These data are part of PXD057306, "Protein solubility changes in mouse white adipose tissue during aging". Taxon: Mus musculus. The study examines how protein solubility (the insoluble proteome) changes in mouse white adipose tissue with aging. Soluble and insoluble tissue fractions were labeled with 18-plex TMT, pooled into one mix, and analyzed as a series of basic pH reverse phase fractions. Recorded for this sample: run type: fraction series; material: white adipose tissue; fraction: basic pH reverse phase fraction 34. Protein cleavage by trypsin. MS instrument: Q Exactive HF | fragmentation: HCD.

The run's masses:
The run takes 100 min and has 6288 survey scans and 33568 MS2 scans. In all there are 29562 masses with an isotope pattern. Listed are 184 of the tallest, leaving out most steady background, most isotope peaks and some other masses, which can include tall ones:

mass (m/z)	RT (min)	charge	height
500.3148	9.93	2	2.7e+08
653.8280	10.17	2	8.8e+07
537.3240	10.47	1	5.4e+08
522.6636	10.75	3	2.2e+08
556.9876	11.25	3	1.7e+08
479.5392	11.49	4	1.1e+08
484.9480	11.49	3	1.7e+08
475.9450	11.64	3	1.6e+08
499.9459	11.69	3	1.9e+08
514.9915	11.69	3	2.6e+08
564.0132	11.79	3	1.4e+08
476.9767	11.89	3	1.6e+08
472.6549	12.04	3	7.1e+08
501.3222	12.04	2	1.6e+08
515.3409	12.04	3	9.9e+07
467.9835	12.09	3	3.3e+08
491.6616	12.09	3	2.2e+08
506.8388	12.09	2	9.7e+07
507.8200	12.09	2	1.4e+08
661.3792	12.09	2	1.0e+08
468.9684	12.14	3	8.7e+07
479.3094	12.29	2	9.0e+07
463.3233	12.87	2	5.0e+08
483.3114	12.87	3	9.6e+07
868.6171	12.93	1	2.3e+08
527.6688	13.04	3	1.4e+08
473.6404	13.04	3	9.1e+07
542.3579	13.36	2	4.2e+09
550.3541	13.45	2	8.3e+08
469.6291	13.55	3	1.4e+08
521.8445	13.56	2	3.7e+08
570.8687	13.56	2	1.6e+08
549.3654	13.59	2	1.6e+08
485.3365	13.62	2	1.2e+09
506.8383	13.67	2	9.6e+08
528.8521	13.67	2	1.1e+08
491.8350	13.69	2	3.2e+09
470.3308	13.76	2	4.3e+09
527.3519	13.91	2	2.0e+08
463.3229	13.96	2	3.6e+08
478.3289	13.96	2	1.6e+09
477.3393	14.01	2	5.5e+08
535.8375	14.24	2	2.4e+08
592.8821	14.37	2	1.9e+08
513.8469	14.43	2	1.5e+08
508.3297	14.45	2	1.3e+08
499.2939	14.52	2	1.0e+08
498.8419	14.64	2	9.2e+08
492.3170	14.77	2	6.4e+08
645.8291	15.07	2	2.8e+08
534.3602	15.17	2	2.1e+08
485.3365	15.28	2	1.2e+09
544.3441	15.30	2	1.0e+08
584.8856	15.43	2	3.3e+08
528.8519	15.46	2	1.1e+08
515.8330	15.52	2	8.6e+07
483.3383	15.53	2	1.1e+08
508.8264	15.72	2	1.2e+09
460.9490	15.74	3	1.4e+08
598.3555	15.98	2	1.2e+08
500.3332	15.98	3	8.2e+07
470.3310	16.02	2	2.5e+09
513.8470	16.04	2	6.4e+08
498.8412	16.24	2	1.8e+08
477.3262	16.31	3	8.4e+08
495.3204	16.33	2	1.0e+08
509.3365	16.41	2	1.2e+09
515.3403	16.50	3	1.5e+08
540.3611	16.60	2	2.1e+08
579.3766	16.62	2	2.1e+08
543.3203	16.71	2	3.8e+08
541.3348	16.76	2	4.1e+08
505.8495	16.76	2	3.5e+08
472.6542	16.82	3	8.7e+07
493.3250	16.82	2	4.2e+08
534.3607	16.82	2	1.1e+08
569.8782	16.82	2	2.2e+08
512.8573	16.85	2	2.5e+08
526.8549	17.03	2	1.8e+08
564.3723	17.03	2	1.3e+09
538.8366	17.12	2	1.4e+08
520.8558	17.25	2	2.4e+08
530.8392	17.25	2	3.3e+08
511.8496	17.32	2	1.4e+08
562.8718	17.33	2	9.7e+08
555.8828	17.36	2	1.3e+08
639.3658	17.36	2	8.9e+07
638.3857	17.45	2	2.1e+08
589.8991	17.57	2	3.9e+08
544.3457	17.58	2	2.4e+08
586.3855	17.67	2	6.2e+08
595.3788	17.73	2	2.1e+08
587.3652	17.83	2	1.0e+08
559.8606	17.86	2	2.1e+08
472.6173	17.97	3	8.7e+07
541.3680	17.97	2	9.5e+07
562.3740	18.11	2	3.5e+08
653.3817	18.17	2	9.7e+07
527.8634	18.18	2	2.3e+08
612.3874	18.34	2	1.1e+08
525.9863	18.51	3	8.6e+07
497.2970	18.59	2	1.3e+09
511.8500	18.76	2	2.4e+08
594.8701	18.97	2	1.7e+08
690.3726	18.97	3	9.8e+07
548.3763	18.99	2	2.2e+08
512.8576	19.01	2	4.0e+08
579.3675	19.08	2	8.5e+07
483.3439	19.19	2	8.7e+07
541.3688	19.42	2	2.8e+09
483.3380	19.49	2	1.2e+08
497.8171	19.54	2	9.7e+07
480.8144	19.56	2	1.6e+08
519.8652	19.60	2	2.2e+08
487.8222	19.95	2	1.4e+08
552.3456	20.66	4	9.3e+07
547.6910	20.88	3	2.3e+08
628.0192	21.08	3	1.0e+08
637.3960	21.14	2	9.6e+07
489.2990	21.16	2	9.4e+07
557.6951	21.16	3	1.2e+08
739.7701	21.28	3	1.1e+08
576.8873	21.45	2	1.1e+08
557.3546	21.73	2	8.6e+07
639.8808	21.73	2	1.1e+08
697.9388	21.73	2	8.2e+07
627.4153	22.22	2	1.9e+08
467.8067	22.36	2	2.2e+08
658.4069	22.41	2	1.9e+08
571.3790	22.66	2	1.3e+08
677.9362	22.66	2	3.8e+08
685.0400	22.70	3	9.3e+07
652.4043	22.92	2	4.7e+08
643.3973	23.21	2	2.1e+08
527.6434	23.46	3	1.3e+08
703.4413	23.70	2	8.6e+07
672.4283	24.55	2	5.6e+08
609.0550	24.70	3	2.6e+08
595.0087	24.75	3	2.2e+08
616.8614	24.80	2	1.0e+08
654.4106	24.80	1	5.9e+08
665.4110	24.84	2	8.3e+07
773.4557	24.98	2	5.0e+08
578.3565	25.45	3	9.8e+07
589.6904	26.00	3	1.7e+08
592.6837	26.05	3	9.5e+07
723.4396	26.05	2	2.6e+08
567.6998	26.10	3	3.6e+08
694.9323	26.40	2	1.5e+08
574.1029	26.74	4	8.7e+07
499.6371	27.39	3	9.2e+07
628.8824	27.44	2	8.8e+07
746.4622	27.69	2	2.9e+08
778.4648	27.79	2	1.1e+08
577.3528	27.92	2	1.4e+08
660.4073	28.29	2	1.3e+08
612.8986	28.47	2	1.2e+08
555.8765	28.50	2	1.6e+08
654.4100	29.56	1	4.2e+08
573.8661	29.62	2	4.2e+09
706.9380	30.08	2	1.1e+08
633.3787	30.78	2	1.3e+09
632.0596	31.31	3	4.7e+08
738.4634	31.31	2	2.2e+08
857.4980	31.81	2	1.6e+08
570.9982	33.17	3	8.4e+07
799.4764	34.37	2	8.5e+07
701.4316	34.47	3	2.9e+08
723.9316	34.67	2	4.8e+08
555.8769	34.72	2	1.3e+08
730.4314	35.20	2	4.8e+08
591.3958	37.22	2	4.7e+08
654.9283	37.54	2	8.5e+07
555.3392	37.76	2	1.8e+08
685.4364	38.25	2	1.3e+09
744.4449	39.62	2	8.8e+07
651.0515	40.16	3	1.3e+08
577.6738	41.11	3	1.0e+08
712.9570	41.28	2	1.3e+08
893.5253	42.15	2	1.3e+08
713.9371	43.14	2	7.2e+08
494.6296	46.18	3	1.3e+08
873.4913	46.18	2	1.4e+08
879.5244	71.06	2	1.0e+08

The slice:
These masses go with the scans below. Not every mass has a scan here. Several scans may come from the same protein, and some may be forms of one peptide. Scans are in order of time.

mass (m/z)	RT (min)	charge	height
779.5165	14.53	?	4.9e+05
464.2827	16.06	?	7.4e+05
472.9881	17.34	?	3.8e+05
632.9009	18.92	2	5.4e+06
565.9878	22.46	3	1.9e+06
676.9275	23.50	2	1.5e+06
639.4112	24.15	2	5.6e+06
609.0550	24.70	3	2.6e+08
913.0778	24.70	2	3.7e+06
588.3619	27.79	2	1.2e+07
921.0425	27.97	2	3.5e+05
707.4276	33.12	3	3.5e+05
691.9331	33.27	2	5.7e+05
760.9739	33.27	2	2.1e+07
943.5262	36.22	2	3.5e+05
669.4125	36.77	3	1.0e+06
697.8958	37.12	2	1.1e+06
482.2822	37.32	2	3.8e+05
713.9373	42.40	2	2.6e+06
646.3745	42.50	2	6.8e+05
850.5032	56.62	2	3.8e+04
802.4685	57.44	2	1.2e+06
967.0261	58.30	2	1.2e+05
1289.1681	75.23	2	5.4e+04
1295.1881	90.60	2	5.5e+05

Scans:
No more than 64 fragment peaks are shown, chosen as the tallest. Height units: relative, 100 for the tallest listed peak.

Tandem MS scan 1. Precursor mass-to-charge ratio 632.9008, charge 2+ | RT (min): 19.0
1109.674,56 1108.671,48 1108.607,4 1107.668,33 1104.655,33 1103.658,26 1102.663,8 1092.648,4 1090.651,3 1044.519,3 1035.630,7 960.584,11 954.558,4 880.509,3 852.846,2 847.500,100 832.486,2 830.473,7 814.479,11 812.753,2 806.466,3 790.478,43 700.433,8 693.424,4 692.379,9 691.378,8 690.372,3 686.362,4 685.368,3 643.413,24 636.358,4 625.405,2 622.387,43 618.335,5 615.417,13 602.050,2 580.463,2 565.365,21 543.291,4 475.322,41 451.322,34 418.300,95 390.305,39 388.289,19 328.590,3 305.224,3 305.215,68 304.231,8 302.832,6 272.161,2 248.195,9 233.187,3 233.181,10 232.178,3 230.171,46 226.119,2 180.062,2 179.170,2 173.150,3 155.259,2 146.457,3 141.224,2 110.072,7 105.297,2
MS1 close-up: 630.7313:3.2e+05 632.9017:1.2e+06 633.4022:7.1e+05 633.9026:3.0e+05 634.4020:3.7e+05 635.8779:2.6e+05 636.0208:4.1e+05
Proposed sequence: [+304.2071]-LGPAGNK[+304.2071] 0.99
Source protein: Protein kinase C (Prkca, Q4VA93)
Peak labels: 226.119: internal GPA, 305.215: cleaved tag, 390.305: a1, 418.300: b1, 451.322: y1, 475.322: b2, 565.365: y2, 615.417: a4, 622.387: y3, 625.405: b4-H2O, 643.413: b4, 693.424: y4, 700.433: b5, 790.478: y5, 814.479: b6, 830.473: y6-NH3, 847.500: y6

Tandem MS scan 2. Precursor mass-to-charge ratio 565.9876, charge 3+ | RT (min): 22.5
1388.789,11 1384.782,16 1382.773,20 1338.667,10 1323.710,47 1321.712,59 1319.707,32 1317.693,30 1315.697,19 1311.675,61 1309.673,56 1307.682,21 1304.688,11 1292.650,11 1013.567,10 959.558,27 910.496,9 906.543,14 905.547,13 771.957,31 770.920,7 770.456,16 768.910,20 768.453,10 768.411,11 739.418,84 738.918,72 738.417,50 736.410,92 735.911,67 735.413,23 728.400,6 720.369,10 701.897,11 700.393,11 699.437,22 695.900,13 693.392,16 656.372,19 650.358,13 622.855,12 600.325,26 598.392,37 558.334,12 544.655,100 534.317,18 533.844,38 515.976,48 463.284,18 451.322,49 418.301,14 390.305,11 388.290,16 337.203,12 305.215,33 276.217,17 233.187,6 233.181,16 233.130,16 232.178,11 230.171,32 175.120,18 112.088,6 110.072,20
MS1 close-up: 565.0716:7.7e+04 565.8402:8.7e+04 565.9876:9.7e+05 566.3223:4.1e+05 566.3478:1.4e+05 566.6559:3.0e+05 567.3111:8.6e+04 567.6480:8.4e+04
Proposed sequence: [+304.2071]-M[+15.9949]ERPYTFK[+304.2071] 0.90
Source protein: E3 ubiquitin-protein ligase NEDD4 (Nedd4, P46935) (or a close relative)
Peak labels: 112.088: imm. R-NH3, 305.215: cleaved tag, 451.322: y1, 544.655: precursor-CH4SO+++, 558.334: y6++, 598.392: y2, 622.855: y7++, 699.437: y3, 720.369: b3-NH3, 770.456: b4-CH4SO, 959.558: y5

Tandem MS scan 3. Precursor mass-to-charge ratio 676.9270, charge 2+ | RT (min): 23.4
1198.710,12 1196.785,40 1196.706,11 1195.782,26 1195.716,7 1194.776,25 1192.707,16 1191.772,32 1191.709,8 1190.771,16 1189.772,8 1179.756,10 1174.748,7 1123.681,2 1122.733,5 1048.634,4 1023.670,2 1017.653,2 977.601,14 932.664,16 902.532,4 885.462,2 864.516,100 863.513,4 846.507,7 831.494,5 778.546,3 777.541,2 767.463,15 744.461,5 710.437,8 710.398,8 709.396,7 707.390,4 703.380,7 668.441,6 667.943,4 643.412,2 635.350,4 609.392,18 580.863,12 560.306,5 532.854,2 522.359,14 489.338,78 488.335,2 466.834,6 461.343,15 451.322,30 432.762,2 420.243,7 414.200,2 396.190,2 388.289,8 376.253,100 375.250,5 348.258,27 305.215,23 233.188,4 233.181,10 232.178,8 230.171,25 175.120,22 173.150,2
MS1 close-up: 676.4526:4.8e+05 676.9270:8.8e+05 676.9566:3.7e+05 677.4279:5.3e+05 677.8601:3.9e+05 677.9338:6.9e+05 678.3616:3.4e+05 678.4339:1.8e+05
Proposed sequence: [+304.2071]-ALPGTSAK[+304.2071] 0.99
Source protein: E3 SUMO-protein ligase RanBP2 (Ranbp2, Q9ERU9)
Peak labels: 305.215: cleaved tag, 348.258: a1, 376.253: b1, 414.200: internal PGTSA, 432.762: y6++, 451.322: y1, 461.343: a2, 489.338: b2, 522.359: y2, 609.392: y3, 643.412: b4, 710.437: y4, 744.461: b5, 767.463: y5, 831.494: b6, 846.507: y6-H2O, 864.516: y6, 902.532: b7, 977.601: y7

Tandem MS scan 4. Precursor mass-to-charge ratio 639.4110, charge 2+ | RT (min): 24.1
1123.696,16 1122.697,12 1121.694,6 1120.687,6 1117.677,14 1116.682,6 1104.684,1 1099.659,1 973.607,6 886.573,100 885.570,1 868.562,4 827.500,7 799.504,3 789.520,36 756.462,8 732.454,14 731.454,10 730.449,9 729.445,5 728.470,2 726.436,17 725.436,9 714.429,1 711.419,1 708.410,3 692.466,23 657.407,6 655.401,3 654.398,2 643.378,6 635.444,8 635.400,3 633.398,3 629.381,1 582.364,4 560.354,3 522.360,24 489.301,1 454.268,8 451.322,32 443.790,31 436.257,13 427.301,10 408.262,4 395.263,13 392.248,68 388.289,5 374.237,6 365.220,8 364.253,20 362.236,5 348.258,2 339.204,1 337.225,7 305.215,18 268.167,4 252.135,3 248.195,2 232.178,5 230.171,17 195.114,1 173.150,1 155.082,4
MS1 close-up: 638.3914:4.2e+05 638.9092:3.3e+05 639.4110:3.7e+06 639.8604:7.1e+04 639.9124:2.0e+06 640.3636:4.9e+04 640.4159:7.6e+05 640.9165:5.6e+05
Proposed sequence: [+304.2071]-SPPGLAK[+304.2071] 0.99
Source protein: Tensin-1 (Tns1, E9Q0S6)
Peak labels: 155.082: internal PG, 195.114: internal PP, 252.135: internal PPG, 268.167: internal PGL, 305.215: cleaved tag, 339.204: internal PGLA, 364.253: a1, 365.220: internal PPGL, 392.248: b1, 395.263: y5++, 436.257: internal PPGLA, 443.790: y6++, 451.322: y1, 489.301: b2, 522.360: y2, 635.444: y3, 643.378: b4, 692.466: y4, 728.470: a5, 756.462: b5, 789.520: y5, 799.504: a6, 827.500: b6, 886.573: y6

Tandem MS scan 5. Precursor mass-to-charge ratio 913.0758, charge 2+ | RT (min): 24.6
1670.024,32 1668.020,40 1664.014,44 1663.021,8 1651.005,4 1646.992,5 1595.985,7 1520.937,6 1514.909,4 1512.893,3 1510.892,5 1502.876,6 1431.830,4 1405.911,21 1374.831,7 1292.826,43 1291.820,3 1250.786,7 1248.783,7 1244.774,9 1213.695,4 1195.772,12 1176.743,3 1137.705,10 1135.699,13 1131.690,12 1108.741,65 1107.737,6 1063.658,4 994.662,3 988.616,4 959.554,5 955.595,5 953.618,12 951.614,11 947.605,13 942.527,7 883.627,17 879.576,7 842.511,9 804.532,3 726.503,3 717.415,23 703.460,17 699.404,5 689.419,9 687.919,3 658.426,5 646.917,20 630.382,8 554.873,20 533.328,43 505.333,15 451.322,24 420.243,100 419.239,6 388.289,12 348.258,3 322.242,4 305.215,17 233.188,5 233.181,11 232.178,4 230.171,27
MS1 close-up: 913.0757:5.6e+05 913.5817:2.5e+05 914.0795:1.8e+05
Proposed sequence: [+304.2071]-DLPSPQK[+304.2071]K[+304.2071] 0.99
Source protein: Immunoglobulin heavy constant mu (Ighm, P01872)
Peak labels: 305.215: cleaved tag, 420.243: b1, 451.322: y1, 505.333: a2, 533.328: b2, 554.873: y4++, 630.382: b3, 646.917: y6++, 658.426: internal PQK[+304.2071], 687.919: b7++, 689.419: a4, 699.404: b4-H2O, 703.460: y7++, 717.415: b4, 842.511: internal PSPQK[+304.2071], 883.627: y2, 942.527: b6, 994.662: y3-NH3, 1108.741: y4, 1195.772: y5, 1292.826: y6, 1374.831: b7, 1405.911: y7

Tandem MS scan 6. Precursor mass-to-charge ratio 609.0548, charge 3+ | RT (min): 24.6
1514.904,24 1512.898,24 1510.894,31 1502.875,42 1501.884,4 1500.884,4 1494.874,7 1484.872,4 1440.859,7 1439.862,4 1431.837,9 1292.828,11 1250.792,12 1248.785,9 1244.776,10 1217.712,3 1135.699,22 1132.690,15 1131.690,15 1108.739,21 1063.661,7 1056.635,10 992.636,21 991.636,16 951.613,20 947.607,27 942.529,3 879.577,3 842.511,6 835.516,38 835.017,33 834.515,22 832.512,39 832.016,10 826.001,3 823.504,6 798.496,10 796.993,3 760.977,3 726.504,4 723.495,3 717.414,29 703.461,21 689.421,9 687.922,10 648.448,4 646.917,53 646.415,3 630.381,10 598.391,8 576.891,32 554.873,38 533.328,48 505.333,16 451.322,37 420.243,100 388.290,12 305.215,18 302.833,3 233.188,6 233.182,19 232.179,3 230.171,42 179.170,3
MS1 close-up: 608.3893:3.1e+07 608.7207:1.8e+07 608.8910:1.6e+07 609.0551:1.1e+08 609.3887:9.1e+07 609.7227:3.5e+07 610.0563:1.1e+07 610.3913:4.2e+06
The same neutral mass as scan 5, in a different charge state and at about the same time. Shared peaks include scan 5's b6, b7++, y1, y4, y4++, y6, y6++ and y7++.
Proposed sequence: [+304.2071]-DLPSPQK[+304.2071]K[+304.2071] 0.99
Source protein: Immunoglobulin heavy constant mu (Ighm, P01872)
Peak labels: 305.215: cleaved tag, 420.243: b1, 451.322: y1, 505.333: a2, 533.328: b2, 554.873: y4++, 598.391: y5++, 630.381: b3, 646.917: y6++, 687.922: b7++, 689.421: a4, 703.461: y7++, 717.414: b4, 842.511: internal PSPQK[+304.2071], 942.529: b6, 1108.739: y4, 1292.828: y6

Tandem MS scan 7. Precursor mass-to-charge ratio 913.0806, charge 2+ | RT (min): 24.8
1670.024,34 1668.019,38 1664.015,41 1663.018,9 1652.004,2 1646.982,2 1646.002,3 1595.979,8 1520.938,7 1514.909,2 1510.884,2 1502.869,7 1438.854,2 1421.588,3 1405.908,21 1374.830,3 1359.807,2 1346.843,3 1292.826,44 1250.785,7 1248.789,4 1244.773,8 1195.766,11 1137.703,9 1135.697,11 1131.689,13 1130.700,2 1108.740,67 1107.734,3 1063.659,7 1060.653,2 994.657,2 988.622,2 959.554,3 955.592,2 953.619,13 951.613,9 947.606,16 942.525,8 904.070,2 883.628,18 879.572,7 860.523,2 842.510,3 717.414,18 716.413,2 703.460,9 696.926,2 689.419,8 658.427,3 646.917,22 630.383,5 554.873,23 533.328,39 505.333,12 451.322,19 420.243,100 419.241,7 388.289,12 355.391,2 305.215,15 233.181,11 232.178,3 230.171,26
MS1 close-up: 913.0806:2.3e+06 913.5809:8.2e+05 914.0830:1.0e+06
Same neutral mass as scan 6, in a different charge state and at about the same time. Shared peaks include scan 6's b4, b6, y1, y4, y4++, y6, y6++ and y7++.
Proposed sequence: [+304.2071]-DLPSPQK[+304.2071]K[+304.2071] 0.99
Source protein: Immunoglobulin heavy constant mu (Ighm, P01872)
Peak labels: 305.215: cleaved tag, 420.243: b1, 451.322: y1, 505.333: a2, 533.328: b2, 554.873: y4++, 630.383: b3, 646.917: y6++, 658.427: internal PQK[+304.2071], 689.419: a4, 703.460: y7++, 717.414: b4, 842.510: internal PSPQK[+304.2071], 883.628: y2, 904.070: precursor-H2O++, 942.525: b6, 994.657: y3-NH3, 1108.740: y4, 1195.766: y5, 1292.826: y6, 1346.843: a7, 1374.830: b7, 1405.908: y7

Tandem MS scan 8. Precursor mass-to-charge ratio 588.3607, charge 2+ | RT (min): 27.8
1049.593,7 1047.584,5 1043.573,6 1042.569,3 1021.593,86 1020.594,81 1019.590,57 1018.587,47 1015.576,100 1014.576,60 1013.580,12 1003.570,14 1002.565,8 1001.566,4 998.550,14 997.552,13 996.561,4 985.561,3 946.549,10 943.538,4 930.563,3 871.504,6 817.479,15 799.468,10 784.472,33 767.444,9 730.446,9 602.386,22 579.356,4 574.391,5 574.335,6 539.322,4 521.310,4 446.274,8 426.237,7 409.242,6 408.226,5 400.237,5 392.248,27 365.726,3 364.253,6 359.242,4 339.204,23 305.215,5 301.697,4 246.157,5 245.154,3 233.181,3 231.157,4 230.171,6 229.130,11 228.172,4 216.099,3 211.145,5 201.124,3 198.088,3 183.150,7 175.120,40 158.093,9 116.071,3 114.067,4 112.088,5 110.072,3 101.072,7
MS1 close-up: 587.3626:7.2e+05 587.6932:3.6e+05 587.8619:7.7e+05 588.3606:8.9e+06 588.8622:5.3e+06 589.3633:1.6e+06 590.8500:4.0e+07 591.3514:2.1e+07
Proposed sequence: [+304.2071]-SPLQSLAR 0.99
Source protein: Tensin-1 (Tns1, E9Q0S6)
Peak labels: 101.072: imm. Q, 112.088: imm. R-NH3, 158.093: y1-NH3, 175.120: y1, 229.130: y2-NH3, 246.157: y2, 305.215: cleaved tag, 339.204: internal PLQ, 359.242: y3, 364.253: a1, 392.248: b1, 426.237: internal PLQS, 446.274: y4, 539.322: internal PLQSL, 574.335: y5, 574.391: a3, 579.356: precursor-H2O++, 602.386: b3, 730.446: b4, 767.444: y7-NH3, 784.472: y7, 799.468: b5-H2O, 817.479: b5, 930.563: b6

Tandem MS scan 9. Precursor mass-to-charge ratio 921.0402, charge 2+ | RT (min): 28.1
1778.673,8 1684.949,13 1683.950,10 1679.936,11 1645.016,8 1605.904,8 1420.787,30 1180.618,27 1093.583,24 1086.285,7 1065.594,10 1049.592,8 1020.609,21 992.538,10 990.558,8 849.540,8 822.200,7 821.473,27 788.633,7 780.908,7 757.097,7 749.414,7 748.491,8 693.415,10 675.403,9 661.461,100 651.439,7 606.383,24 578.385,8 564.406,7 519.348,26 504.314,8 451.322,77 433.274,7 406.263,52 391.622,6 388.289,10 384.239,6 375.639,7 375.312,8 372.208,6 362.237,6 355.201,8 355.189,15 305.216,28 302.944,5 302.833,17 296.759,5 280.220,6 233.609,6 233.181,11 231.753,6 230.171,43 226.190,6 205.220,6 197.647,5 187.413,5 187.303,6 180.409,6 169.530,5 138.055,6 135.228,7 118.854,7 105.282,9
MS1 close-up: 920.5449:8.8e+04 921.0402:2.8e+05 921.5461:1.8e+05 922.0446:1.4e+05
Proposed sequence: [+304.2071]-TLSSQGNTSPLK[+304.2071] 0.99
Source protein: Leupaxin (Lpxn, Q99N69)
Peak labels: 305.216: cleaved tag, 406.263: b1, 451.322: y1, 519.348: b2, 564.406: y2, 578.385: a3, 606.383: b3, 661.461: y3, 675.403: b4-H2O, 693.415: b4, 748.491: y4, 821.473: b5, 849.540: y5, 992.538: b7, 1020.609: y7, 1065.594: a8, 1093.583: b8, 1180.618: b9

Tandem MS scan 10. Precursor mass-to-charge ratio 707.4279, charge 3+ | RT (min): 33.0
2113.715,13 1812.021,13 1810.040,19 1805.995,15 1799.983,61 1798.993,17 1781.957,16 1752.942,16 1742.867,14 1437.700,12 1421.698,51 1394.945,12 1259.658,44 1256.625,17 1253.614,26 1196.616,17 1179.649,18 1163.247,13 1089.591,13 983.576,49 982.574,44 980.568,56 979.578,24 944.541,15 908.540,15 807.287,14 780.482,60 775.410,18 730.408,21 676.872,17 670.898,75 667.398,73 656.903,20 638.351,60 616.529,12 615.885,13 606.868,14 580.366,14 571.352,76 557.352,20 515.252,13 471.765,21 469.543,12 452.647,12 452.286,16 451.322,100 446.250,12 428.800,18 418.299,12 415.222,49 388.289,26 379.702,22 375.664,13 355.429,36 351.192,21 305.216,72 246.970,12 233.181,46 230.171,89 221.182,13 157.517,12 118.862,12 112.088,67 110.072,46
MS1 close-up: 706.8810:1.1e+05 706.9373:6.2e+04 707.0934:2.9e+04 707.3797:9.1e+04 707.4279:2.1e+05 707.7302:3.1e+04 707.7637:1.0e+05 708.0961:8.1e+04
Proposed sequence: [+304.2071]-K[+304.2071]FQEAQLSEK[+304.2071] 0.98
Source protein: Nuclear pore complex protein Nup155 (Nup155, Q99P88)
Peak labels: 305.216: cleaved tag, 451.322: y1, 571.352: b4++, 580.366: y2, 606.868: b5++, 667.398: y3, 670.898: b6++, 780.482: y4, 908.540: y5, 979.578: y6

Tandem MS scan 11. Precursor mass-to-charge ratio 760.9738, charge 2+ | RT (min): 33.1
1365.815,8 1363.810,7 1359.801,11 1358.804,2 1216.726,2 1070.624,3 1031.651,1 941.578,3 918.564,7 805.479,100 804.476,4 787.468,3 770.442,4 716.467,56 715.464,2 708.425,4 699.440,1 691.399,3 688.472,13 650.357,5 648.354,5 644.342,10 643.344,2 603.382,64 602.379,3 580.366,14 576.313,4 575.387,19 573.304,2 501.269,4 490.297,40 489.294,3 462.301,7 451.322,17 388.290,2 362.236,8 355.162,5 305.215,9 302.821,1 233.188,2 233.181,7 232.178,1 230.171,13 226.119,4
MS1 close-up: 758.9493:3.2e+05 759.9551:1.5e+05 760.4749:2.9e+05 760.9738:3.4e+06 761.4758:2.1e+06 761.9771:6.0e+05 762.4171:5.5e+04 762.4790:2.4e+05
Proposed sequence: [+304.2071]-GQLLPQEK[+304.2071] 0.99
Source protein: Immunoglobulin heavy constant mu (Ighm, P01872)
Peak labels: 226.119: internal PQ, 305.215: cleaved tag, 355.162: internal PQE, 362.236: b1, 451.322: y1, 462.301: a2, 490.297: b2, 575.387: a3, 580.366: y2, 603.382: b3, 688.472: a4, 691.399: y3-NH3, 699.440: b4-NH3, 708.425: y3, 716.467: b4, 787.468: y4-H2O, 805.479: y4, 918.564: y5, 941.578: b6, 1031.651: y6, 1070.624: b7

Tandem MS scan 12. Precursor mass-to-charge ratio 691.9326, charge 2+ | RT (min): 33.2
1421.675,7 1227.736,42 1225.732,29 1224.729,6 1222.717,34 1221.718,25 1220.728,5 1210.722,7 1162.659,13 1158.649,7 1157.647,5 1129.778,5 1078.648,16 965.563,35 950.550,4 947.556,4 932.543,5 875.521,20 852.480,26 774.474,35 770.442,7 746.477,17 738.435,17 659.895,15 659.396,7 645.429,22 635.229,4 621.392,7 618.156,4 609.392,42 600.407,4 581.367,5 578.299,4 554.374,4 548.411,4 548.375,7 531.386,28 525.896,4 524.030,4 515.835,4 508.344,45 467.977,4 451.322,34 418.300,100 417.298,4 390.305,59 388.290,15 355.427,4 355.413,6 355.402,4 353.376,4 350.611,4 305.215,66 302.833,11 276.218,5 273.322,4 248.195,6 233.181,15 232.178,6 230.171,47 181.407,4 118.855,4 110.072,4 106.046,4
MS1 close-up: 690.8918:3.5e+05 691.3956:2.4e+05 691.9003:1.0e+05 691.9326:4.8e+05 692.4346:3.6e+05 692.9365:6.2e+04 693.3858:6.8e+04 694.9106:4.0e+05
Proposed sequence: [+304.2071]-ILNETGK[+304.2071] 0.99
Source protein: Queuosine 5'-phosphate N-glycosylase/hydrolase (QNG1, G3X8U3)
Peak labels: 305.215: cleaved tag, 390.305: a1, 418.300: b1, 451.322: y1, 508.344: y2, 531.386: b2, 609.392: y3, 645.429: b3, 738.435: y4, 746.477: a4, 774.474: b4, 852.480: y5, 875.521: b5, 932.543: b6, 947.556: y6-H2O, 965.563: y6

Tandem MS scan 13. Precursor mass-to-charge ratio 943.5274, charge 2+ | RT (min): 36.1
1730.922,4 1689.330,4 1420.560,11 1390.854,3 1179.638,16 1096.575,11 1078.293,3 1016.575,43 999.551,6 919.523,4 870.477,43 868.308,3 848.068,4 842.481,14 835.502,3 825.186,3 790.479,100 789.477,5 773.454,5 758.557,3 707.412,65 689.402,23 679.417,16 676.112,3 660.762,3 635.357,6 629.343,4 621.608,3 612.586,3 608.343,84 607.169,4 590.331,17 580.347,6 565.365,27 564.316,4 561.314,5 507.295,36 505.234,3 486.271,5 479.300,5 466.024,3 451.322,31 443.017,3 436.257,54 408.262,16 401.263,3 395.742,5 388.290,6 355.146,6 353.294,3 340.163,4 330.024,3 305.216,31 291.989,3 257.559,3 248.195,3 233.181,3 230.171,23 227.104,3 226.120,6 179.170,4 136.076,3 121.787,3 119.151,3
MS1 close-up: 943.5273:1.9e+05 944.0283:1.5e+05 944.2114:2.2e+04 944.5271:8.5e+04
Proposed sequence: [+304.2071]-MATVYPEPQNK[+304.2071] 0.99
Source protein: NADP-dependent malic enzyme (Me1, P06801)
Peak labels: 136.076: imm. Y, 226.120: internal PQ, 227.104: internal PE, 305.216: cleaved tag, 340.163: internal PQN, 408.262: a1, 436.257: b1, 451.322: y1, 479.300: a2, 507.295: b2, 565.365: y2, 580.347: a3, 608.343: b3, 679.417: a4, 689.402: b4-H2O, 707.412: b4, 773.454: y4-NH3, 790.479: y4, 842.481: a5, 870.477: b5, 919.523: y5, 999.551: y6-NH3, 1016.575: y6, 1096.575: b7, 1179.638: y7

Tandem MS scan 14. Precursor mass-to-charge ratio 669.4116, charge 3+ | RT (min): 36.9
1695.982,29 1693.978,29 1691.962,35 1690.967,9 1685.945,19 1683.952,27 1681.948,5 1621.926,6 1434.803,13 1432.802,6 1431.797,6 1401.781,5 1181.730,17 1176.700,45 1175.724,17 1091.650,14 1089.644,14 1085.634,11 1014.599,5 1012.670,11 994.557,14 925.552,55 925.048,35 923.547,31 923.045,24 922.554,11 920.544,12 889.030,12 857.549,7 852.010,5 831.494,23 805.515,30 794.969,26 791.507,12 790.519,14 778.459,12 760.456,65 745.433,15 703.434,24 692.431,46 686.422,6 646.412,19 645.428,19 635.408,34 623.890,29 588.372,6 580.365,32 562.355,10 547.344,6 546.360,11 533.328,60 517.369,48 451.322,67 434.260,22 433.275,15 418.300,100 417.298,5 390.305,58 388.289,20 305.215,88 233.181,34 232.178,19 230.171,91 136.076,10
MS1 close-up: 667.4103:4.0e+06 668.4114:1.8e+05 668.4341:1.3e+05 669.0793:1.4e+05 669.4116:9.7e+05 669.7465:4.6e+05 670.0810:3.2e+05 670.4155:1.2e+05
Proposed sequence: [+304.2071]-IVQDAYK[+304.2071]EK[+304.2071] 0.99
Source protein: NADP-dependent malic enzyme (Me1, P06801)
Peak labels: 136.076: imm. Y, 305.215: cleaved tag, 390.305: a1, 418.300: b1, 451.322: y1, 517.369: b2, 562.355: y2-H2O, 580.365: y2, 588.372: y4++, 623.890: y5++, 645.428: b3, 745.433: y7++, 760.456: b4, 778.459: b8++, 794.969: y8++, 831.494: b5, 994.557: b6, 1012.670: y3, 1175.724: y4

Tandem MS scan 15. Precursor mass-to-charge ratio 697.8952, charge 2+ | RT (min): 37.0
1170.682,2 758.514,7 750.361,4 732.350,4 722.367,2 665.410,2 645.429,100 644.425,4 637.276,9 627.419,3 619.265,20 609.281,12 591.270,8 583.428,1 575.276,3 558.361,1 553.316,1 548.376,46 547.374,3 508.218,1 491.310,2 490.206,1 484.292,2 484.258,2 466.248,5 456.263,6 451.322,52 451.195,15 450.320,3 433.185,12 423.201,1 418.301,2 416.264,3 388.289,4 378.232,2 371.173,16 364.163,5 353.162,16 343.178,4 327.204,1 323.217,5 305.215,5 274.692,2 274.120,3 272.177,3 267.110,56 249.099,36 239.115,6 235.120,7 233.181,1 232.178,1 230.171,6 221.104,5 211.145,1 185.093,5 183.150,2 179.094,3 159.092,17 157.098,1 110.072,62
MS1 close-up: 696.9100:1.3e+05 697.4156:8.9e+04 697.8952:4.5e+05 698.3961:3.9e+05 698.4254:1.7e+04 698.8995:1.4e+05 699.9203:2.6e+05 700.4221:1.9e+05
Proposed sequence: [+42.0106]-SHPSWLPPK[+304.2071] 0.99
Source protein: Lipoma-preferred partner homolog (Lpp, Q8BFW7)
Peak labels: 110.072: imm. H, 157.098: internal PS-CO, 159.092: imm. W, 183.150: internal LP-CO, 185.093: internal PS, 211.145: internal LP, 235.120: internal HP, 239.115: a2, 249.099: b2-H2O, 267.110: b2, 274.120: internal SW, 305.215: cleaved tag, 353.162: internal PSW-H2O, 364.163: b3, 371.173: internal PSW, 423.201: a4, 433.185: b4-H2O, 451.195: b4, 451.322: y1, 484.258: internal PSWL, 548.376: y2, 609.281: a5, 619.265: b5-H2O, 627.419: y3-H2O, 637.276: b5, 645.429: y3, 722.367: a6, 732.350: b6-H2O, 750.361: b6, 758.514: y4

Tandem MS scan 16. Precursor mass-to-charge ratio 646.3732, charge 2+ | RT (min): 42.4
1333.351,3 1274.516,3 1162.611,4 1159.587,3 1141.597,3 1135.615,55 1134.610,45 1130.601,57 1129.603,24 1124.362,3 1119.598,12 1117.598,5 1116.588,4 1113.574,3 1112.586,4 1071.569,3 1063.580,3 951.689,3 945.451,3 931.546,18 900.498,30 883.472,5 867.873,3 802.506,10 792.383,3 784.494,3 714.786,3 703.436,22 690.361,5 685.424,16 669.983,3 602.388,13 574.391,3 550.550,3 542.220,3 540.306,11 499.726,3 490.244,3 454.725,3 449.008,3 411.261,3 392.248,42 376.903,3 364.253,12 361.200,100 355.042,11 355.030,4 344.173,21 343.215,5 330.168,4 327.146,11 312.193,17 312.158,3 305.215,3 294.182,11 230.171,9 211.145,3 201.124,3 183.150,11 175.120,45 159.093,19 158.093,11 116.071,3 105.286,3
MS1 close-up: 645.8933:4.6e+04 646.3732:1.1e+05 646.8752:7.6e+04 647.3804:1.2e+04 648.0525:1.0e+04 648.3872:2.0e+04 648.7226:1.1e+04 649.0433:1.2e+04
Proposed sequence: [+304.2071]-SPITVEWR 0.99
Source protein: MHC class II beta chain A-beta-7 (Q9GIQ7) (or a close relative)
Peak labels: 158.093: y1-NH3, 159.093: imm. W, 175.120: y1, 183.150: internal PI-CO, 201.124: internal TV, 211.145: internal PI, 294.182: internal PIT-H2O, 305.215: cleaved tag, 312.158: internal TVE-H2O, 312.193: internal PIT, 330.168: internal TVE, 344.173: y2-NH3, 361.200: y2, 364.253: a1, 392.248: b1, 411.261: internal PITV, 490.244: y3, 540.306: internal PITVE, 574.391: a3, 602.388: b3, 685.424: b4-H2O, 690.361: y5, 703.436: b4, 784.494: b5-H2O, 802.506: b5, 883.472: y7-NH3, 900.498: y7, 931.546: b6

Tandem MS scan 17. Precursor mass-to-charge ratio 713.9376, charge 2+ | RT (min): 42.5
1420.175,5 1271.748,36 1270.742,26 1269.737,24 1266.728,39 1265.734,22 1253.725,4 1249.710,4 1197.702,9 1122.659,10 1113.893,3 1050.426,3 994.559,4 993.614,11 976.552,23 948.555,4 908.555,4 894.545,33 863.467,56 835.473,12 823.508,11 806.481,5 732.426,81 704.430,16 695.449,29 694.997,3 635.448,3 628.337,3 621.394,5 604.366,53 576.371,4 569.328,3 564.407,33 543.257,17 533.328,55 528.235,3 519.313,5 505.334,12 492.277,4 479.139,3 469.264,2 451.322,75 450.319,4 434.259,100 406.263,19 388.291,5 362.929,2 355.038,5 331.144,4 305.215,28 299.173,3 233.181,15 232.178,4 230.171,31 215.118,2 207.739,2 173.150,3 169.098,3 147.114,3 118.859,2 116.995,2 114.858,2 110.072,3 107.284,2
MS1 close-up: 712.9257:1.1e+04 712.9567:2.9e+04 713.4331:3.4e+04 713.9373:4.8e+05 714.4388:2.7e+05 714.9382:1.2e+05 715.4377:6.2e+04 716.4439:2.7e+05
Proposed sequence: [+304.2071]-EVAQMLK[+304.2071] 0.99
Source protein: Tensin-1 (Tns1, E9Q0S6)
Peak labels: 299.173: internal VAQ, 305.215: cleaved tag, 331.144: internal AQM, 406.263: a1, 434.259: b1, 451.322: y1, 505.334: a2, 533.328: b2, 564.407: y2, 576.371: a3, 604.366: b3, 695.449: y3, 704.430: a4, 732.426: b4, 806.481: y4-NH3, 823.508: y4, 835.473: a5, 863.467: b5, 894.545: y5, 948.555: a6, 976.552: b6, 993.614: y6

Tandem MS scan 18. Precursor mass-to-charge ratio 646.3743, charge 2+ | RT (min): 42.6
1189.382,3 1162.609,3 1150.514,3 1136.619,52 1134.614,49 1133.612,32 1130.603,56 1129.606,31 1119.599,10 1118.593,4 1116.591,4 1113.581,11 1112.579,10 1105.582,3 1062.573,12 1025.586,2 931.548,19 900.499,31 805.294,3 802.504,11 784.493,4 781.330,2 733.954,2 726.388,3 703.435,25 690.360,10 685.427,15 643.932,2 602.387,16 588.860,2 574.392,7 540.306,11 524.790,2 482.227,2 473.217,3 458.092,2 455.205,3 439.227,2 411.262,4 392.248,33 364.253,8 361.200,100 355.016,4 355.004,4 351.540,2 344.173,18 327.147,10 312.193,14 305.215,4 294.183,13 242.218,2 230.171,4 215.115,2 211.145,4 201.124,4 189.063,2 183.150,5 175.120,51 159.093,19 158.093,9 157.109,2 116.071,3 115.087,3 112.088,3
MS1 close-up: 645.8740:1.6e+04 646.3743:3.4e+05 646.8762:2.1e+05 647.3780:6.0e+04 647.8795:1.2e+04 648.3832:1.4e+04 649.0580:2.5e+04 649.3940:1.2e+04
Same precursor as scan 16 and at about the same time. The peaks in common include that scan's b3, b4, b5, b6, y1, y2, y5 and y7.
Proposed sequence: [+304.2071]-SPITVEWR 0.99
Source protein: MHC class II beta chain A-beta-7 (Q9GIQ7) (or a close relative)
Peak labels: 112.088: imm. R-NH3, 157.109: y1-H2O, 158.093: y1-NH3, 159.093: imm. W, 175.120: y1, 183.150: internal PI-CO, 201.124: internal TV, 211.145: internal PI, 294.183: internal PIT-H2O, 305.215: cleaved tag, 312.193: internal PIT, 344.173: y2-NH3, 361.200: y2, 364.253: a1, 392.248: b1, 411.262: internal PITV, 473.217: y3-NH3, 540.306: internal PITVE, 574.392: a3, 602.387: b3, 685.427: b4-H2O, 690.360: y5, 703.435: b4, 726.388: internal PITVEW, 784.493: b5-H2O, 802.504: b5, 900.499: y7, 931.548: b6

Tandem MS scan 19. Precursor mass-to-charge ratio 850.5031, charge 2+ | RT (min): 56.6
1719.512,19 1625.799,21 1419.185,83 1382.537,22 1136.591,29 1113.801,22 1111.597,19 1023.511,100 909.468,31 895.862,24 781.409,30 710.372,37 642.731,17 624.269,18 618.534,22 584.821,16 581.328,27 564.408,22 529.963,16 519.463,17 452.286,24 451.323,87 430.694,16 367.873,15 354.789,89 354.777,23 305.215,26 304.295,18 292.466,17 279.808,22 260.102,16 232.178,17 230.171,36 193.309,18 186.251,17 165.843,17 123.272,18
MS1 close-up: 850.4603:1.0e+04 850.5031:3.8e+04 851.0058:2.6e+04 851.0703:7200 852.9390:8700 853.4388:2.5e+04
Proposed sequence: [+304.2071]-FEEAQNILK[+304.2071] 0.99
Source protein: E3 SUMO-protein ligase RanBP2 (Ranbp2, Q9ERU9)
Peak labels: 305.215: cleaved tag, 451.323: y1, 452.286: b1, 564.408: y2, 581.328: b2, 710.372: b3, 781.409: b4, 909.468: b5, 1023.511: b6, 1136.591: b7

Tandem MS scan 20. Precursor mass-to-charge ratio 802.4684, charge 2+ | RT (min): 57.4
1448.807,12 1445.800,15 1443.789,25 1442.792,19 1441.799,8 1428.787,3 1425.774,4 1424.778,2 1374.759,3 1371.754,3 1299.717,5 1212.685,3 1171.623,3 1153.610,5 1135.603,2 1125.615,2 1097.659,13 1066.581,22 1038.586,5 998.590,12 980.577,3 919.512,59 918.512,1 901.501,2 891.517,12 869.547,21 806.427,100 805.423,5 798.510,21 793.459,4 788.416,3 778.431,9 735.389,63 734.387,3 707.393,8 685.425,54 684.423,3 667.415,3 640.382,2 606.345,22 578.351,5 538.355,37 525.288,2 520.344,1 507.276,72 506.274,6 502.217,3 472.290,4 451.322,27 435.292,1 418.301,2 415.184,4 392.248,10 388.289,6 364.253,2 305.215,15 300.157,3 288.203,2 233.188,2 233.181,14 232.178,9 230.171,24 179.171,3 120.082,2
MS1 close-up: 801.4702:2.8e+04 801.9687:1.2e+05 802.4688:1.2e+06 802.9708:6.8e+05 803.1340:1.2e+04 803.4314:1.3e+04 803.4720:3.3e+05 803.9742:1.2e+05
Proposed sequence: [+304.2071]-SDVEAIFSK[+304.2071] 0.99
Source protein: Heterogeneous nuclear ribonucleoproteins C1/C2 (Hnrnpc, Q9Z204)
Peak labels: 120.082: imm. F, 300.157: internal VEA, 305.215: cleaved tag, 364.253: a1, 392.248: b1, 415.184: internal DVEA, 451.322: y1, 507.276: b2, 520.344: y2-H2O, 538.355: y2, 578.351: a3, 606.345: b3, 667.415: y3-H2O, 685.425: y3, 707.393: a4, 735.389: b4, 778.431: a5, 788.416: b5-H2O, 793.459: precursor-H2O++, 798.510: y4, 806.427: b5, 869.547: y5, 891.517: a6, 901.501: b6-H2O, 919.512: b6, 980.577: y6-H2O, 998.590: y6, 1038.586: a7, 1066.581: b7, 1097.659: y7, 1125.615: a8, 1135.603: b8-H2O, 1153.610: b8, 1212.685: y8

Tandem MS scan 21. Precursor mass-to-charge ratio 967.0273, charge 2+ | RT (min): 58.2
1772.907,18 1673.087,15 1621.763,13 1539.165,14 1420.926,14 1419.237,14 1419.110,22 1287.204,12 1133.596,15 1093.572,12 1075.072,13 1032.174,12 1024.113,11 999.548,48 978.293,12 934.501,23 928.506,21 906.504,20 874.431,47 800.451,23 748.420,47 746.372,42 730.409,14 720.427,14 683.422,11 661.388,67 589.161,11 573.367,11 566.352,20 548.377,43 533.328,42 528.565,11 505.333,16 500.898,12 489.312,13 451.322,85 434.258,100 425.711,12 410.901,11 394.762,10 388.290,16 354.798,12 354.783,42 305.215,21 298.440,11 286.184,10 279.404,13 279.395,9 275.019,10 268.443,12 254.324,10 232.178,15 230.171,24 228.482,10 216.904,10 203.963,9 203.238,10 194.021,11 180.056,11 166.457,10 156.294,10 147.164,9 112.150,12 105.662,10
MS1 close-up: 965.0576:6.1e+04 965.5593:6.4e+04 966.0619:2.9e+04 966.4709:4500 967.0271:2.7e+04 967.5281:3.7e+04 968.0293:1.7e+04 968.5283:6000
Proposed sequence: [+304.2071]-EVQSWAQSFDK[+304.2071] 0.99
Source protein: Regulator of G-protein signaling 19 (Rgs19, Q9CX84)
Peak labels: 305.215: cleaved tag, 434.258: b1, 451.322: y1, 505.333: a2, 533.328: b2, 566.352: y2, 661.388: b3, 720.427: a4, 730.409: b4-H2O, 748.420: b4, 800.451: y4, 906.504: a5, 928.506: y5, 934.501: b5, 999.548: y6, 1133.596: b7

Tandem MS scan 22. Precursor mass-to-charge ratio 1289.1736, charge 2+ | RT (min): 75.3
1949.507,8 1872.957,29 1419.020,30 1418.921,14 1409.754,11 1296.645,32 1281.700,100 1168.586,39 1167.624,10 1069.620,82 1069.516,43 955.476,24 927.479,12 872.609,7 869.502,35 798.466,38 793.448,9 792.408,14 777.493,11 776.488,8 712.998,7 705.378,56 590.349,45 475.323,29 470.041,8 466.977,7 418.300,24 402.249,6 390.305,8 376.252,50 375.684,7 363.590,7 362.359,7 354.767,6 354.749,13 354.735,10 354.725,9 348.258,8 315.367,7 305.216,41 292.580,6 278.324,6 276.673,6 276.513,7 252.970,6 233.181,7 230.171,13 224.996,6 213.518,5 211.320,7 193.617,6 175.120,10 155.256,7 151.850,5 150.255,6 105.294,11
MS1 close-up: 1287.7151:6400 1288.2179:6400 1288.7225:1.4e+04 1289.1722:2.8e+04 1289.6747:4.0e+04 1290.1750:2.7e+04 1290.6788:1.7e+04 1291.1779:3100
Proposed sequence: [+304.2071]-AVDDSYNVQPDTVAPIWNLR 0.99
Source protein: Sulfite oxidase, mitochondrial (Suox, Q8R086)
Peak labels: 175.120: y1, 305.216: cleaved tag, 348.258: a1, 376.252: b1, 402.249: y3, 475.323: b2, 590.349: b3, 705.378: b4, 792.408: b5, 798.466: y6, 869.502: y7, 927.479: a6, 955.476: b6, 1069.516: b7, 1069.620: y9, 1167.624: y10-NH3, 1168.586: b8, 1281.700: y11, 1296.645: b9, 1409.754: y12, 1872.957: y16

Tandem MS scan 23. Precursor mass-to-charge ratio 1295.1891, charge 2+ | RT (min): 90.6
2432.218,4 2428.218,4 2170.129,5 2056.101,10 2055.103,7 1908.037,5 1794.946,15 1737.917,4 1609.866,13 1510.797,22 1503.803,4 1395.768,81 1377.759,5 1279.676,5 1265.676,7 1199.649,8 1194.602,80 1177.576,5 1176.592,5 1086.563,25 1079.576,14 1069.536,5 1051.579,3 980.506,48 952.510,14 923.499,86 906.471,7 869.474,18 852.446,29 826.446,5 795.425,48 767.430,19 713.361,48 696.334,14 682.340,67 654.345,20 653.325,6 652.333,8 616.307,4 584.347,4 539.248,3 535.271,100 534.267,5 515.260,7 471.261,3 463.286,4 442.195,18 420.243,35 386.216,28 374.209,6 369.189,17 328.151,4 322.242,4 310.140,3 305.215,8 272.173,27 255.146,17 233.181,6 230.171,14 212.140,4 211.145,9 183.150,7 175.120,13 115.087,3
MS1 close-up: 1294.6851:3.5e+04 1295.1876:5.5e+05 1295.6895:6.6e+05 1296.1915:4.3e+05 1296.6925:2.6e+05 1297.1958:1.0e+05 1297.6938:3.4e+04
Proposed sequence: [+304.2071]-DDFLGQVDVPLYPLPTENPR 0.98
Source protein: E3 ubiquitin-protein ligase NEDD4 (Nedd4, P46935)
Peak labels: 175.120: y1, 183.150: internal PL-CO, 211.145: internal PL, 255.146: y2-NH3, 272.173: y2, 305.215: cleaved tag, 310.140: internal PTE-H2O, 328.151: internal PTE, 369.189: y3-NH3, 374.209: internal PLY, 386.216: y3, 420.243: b1, 442.195: internal PTEN, 471.261: internal PLYP, 515.260: y4, 535.271: b2, 539.248: internal PTENP, 584.347: internal PLYPL, 616.307: y5, 652.333: internal PLPTEN, 654.345: a3, 682.340: b3, 696.334: y6-NH3, 713.361: y6, 767.430: a4, 795.425: b4, 826.446: y7, 852.446: b5, 869.474: y15++, 906.471: y8-NH3, 923.499: y8, 952.510: a6, 980.506: b6, 1051.579: a7, 1069.536: y9-NH3, 1079.576: b7, 1086.563: y9, 1176.592: b8-H2O, 1177.576: b8-NH3, 1194.602: b8, 1199.649: y10, 1279.676: y11-NH3, 1377.759: y12-H2O, 1395.768: y12, 1503.803: b11, 1510.797: y13, 1609.866: y14, 1737.917: y15, 1794.946: y16, 1908.037: y17, 2055.103: y18, 2056.101: y18 iso1, 2170.129: y19

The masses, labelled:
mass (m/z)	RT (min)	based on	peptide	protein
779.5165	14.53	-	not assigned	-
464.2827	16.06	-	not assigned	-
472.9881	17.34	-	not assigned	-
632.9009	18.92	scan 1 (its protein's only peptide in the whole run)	[+304.2071]-LGPAGNK[+304.2071]	Prkca (rests on one peptide)
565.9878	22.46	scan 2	[+304.2071]-M[+15.9949]ERPYTFK[+304.2071]	Nedd4 (or a close relative)
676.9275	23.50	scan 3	[+304.2071]-ALPGTSAK[+304.2071]	Ranbp2
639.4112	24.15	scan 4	[+304.2071]-SPPGLAK[+304.2071]	Tns1
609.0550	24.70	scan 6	[+304.2071]-DLPSPQK[+304.2071]K[+304.2071]	Ighm
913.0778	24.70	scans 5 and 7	[+304.2071]-DLPSPQK[+304.2071]K[+304.2071]	Ighm
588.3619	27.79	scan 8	[+304.2071]-SPLQSLAR	Tns1
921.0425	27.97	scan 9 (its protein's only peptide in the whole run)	[+304.2071]-TLSSQGNTSPLK[+304.2071]	Lpxn (rests on one peptide)
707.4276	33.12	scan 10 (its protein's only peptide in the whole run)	[+304.2071]-K[+304.2071]FQEAQLSEK[+304.2071]	Nup155 (rests on one peptide)
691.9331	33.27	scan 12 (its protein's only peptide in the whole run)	[+304.2071]-ILNETGK[+304.2071]	QNG1 (rests on one peptide)
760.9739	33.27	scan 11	[+304.2071]-GQLLPQEK[+304.2071]	Ighm
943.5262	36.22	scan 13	[+304.2071]-MATVYPEPQNK[+304.2071]	Me1
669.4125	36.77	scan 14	[+304.2071]-IVQDAYK[+304.2071]EK[+304.2071]	Me1
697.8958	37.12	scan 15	[+42.0106]-SHPSWLPPK[+304.2071]	Lpp
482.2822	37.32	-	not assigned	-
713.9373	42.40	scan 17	[+304.2071]-EVAQMLK[+304.2071]	Tns1
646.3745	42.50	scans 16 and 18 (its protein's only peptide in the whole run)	[+304.2071]-SPITVEWR	MHC class II beta chain A-beta-7 (Q9GIQ7) (or a close relative) (rests on one peptide)
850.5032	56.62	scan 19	[+304.2071]-FEEAQNILK[+304.2071]	Ranbp2
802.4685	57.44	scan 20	[+304.2071]-SDVEAIFSK[+304.2071]	Hnrnpc
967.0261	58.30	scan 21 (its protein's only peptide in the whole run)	[+304.2071]-EVQSWAQSFDK[+304.2071]	Rgs19 (rests on one peptide)
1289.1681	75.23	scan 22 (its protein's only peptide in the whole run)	[+304.2071]-AVDDSYNVQPDTVAPIWNLR	Suox (rests on one peptide)
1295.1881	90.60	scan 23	[+304.2071]-DDFLGQVDVPLYPLPTENPR	Nedd4

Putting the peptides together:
- Scans 2 and 23: 2 peptides of E3 ubiquitin-protein ligase NEDD4 (Nedd4, P46935). These scans cover residues 159-186 of its 887 residues. 1 of the peptides could also come from a close relative.
- Scans 3 and 19: 2 peptides of E3 SUMO-protein ligase RanBP2 (Ranbp2, Q9ERU9). These scans cover residues 543-550 and 1292-1300 of its 3053 residues.
- Scans 4, 8 and 17: 3 peptides of Tensin-1 (Tns1, E9Q0S6). These scans cover residues 213-219, 836-843 and 1126-1132 of its 1888 residues.
- Scans 5, 6, 7 and 11: 2 peptides of Immunoglobulin heavy constant mu (Ighm, P01872). These scans cover residues 310-317 and 370-377 of its 454 residues.
- Scans 13 and 14: 2 peptides of NADP-dependent malic enzyme (Me1, P06801). These scans cover residues 517-536 of its 572 residues.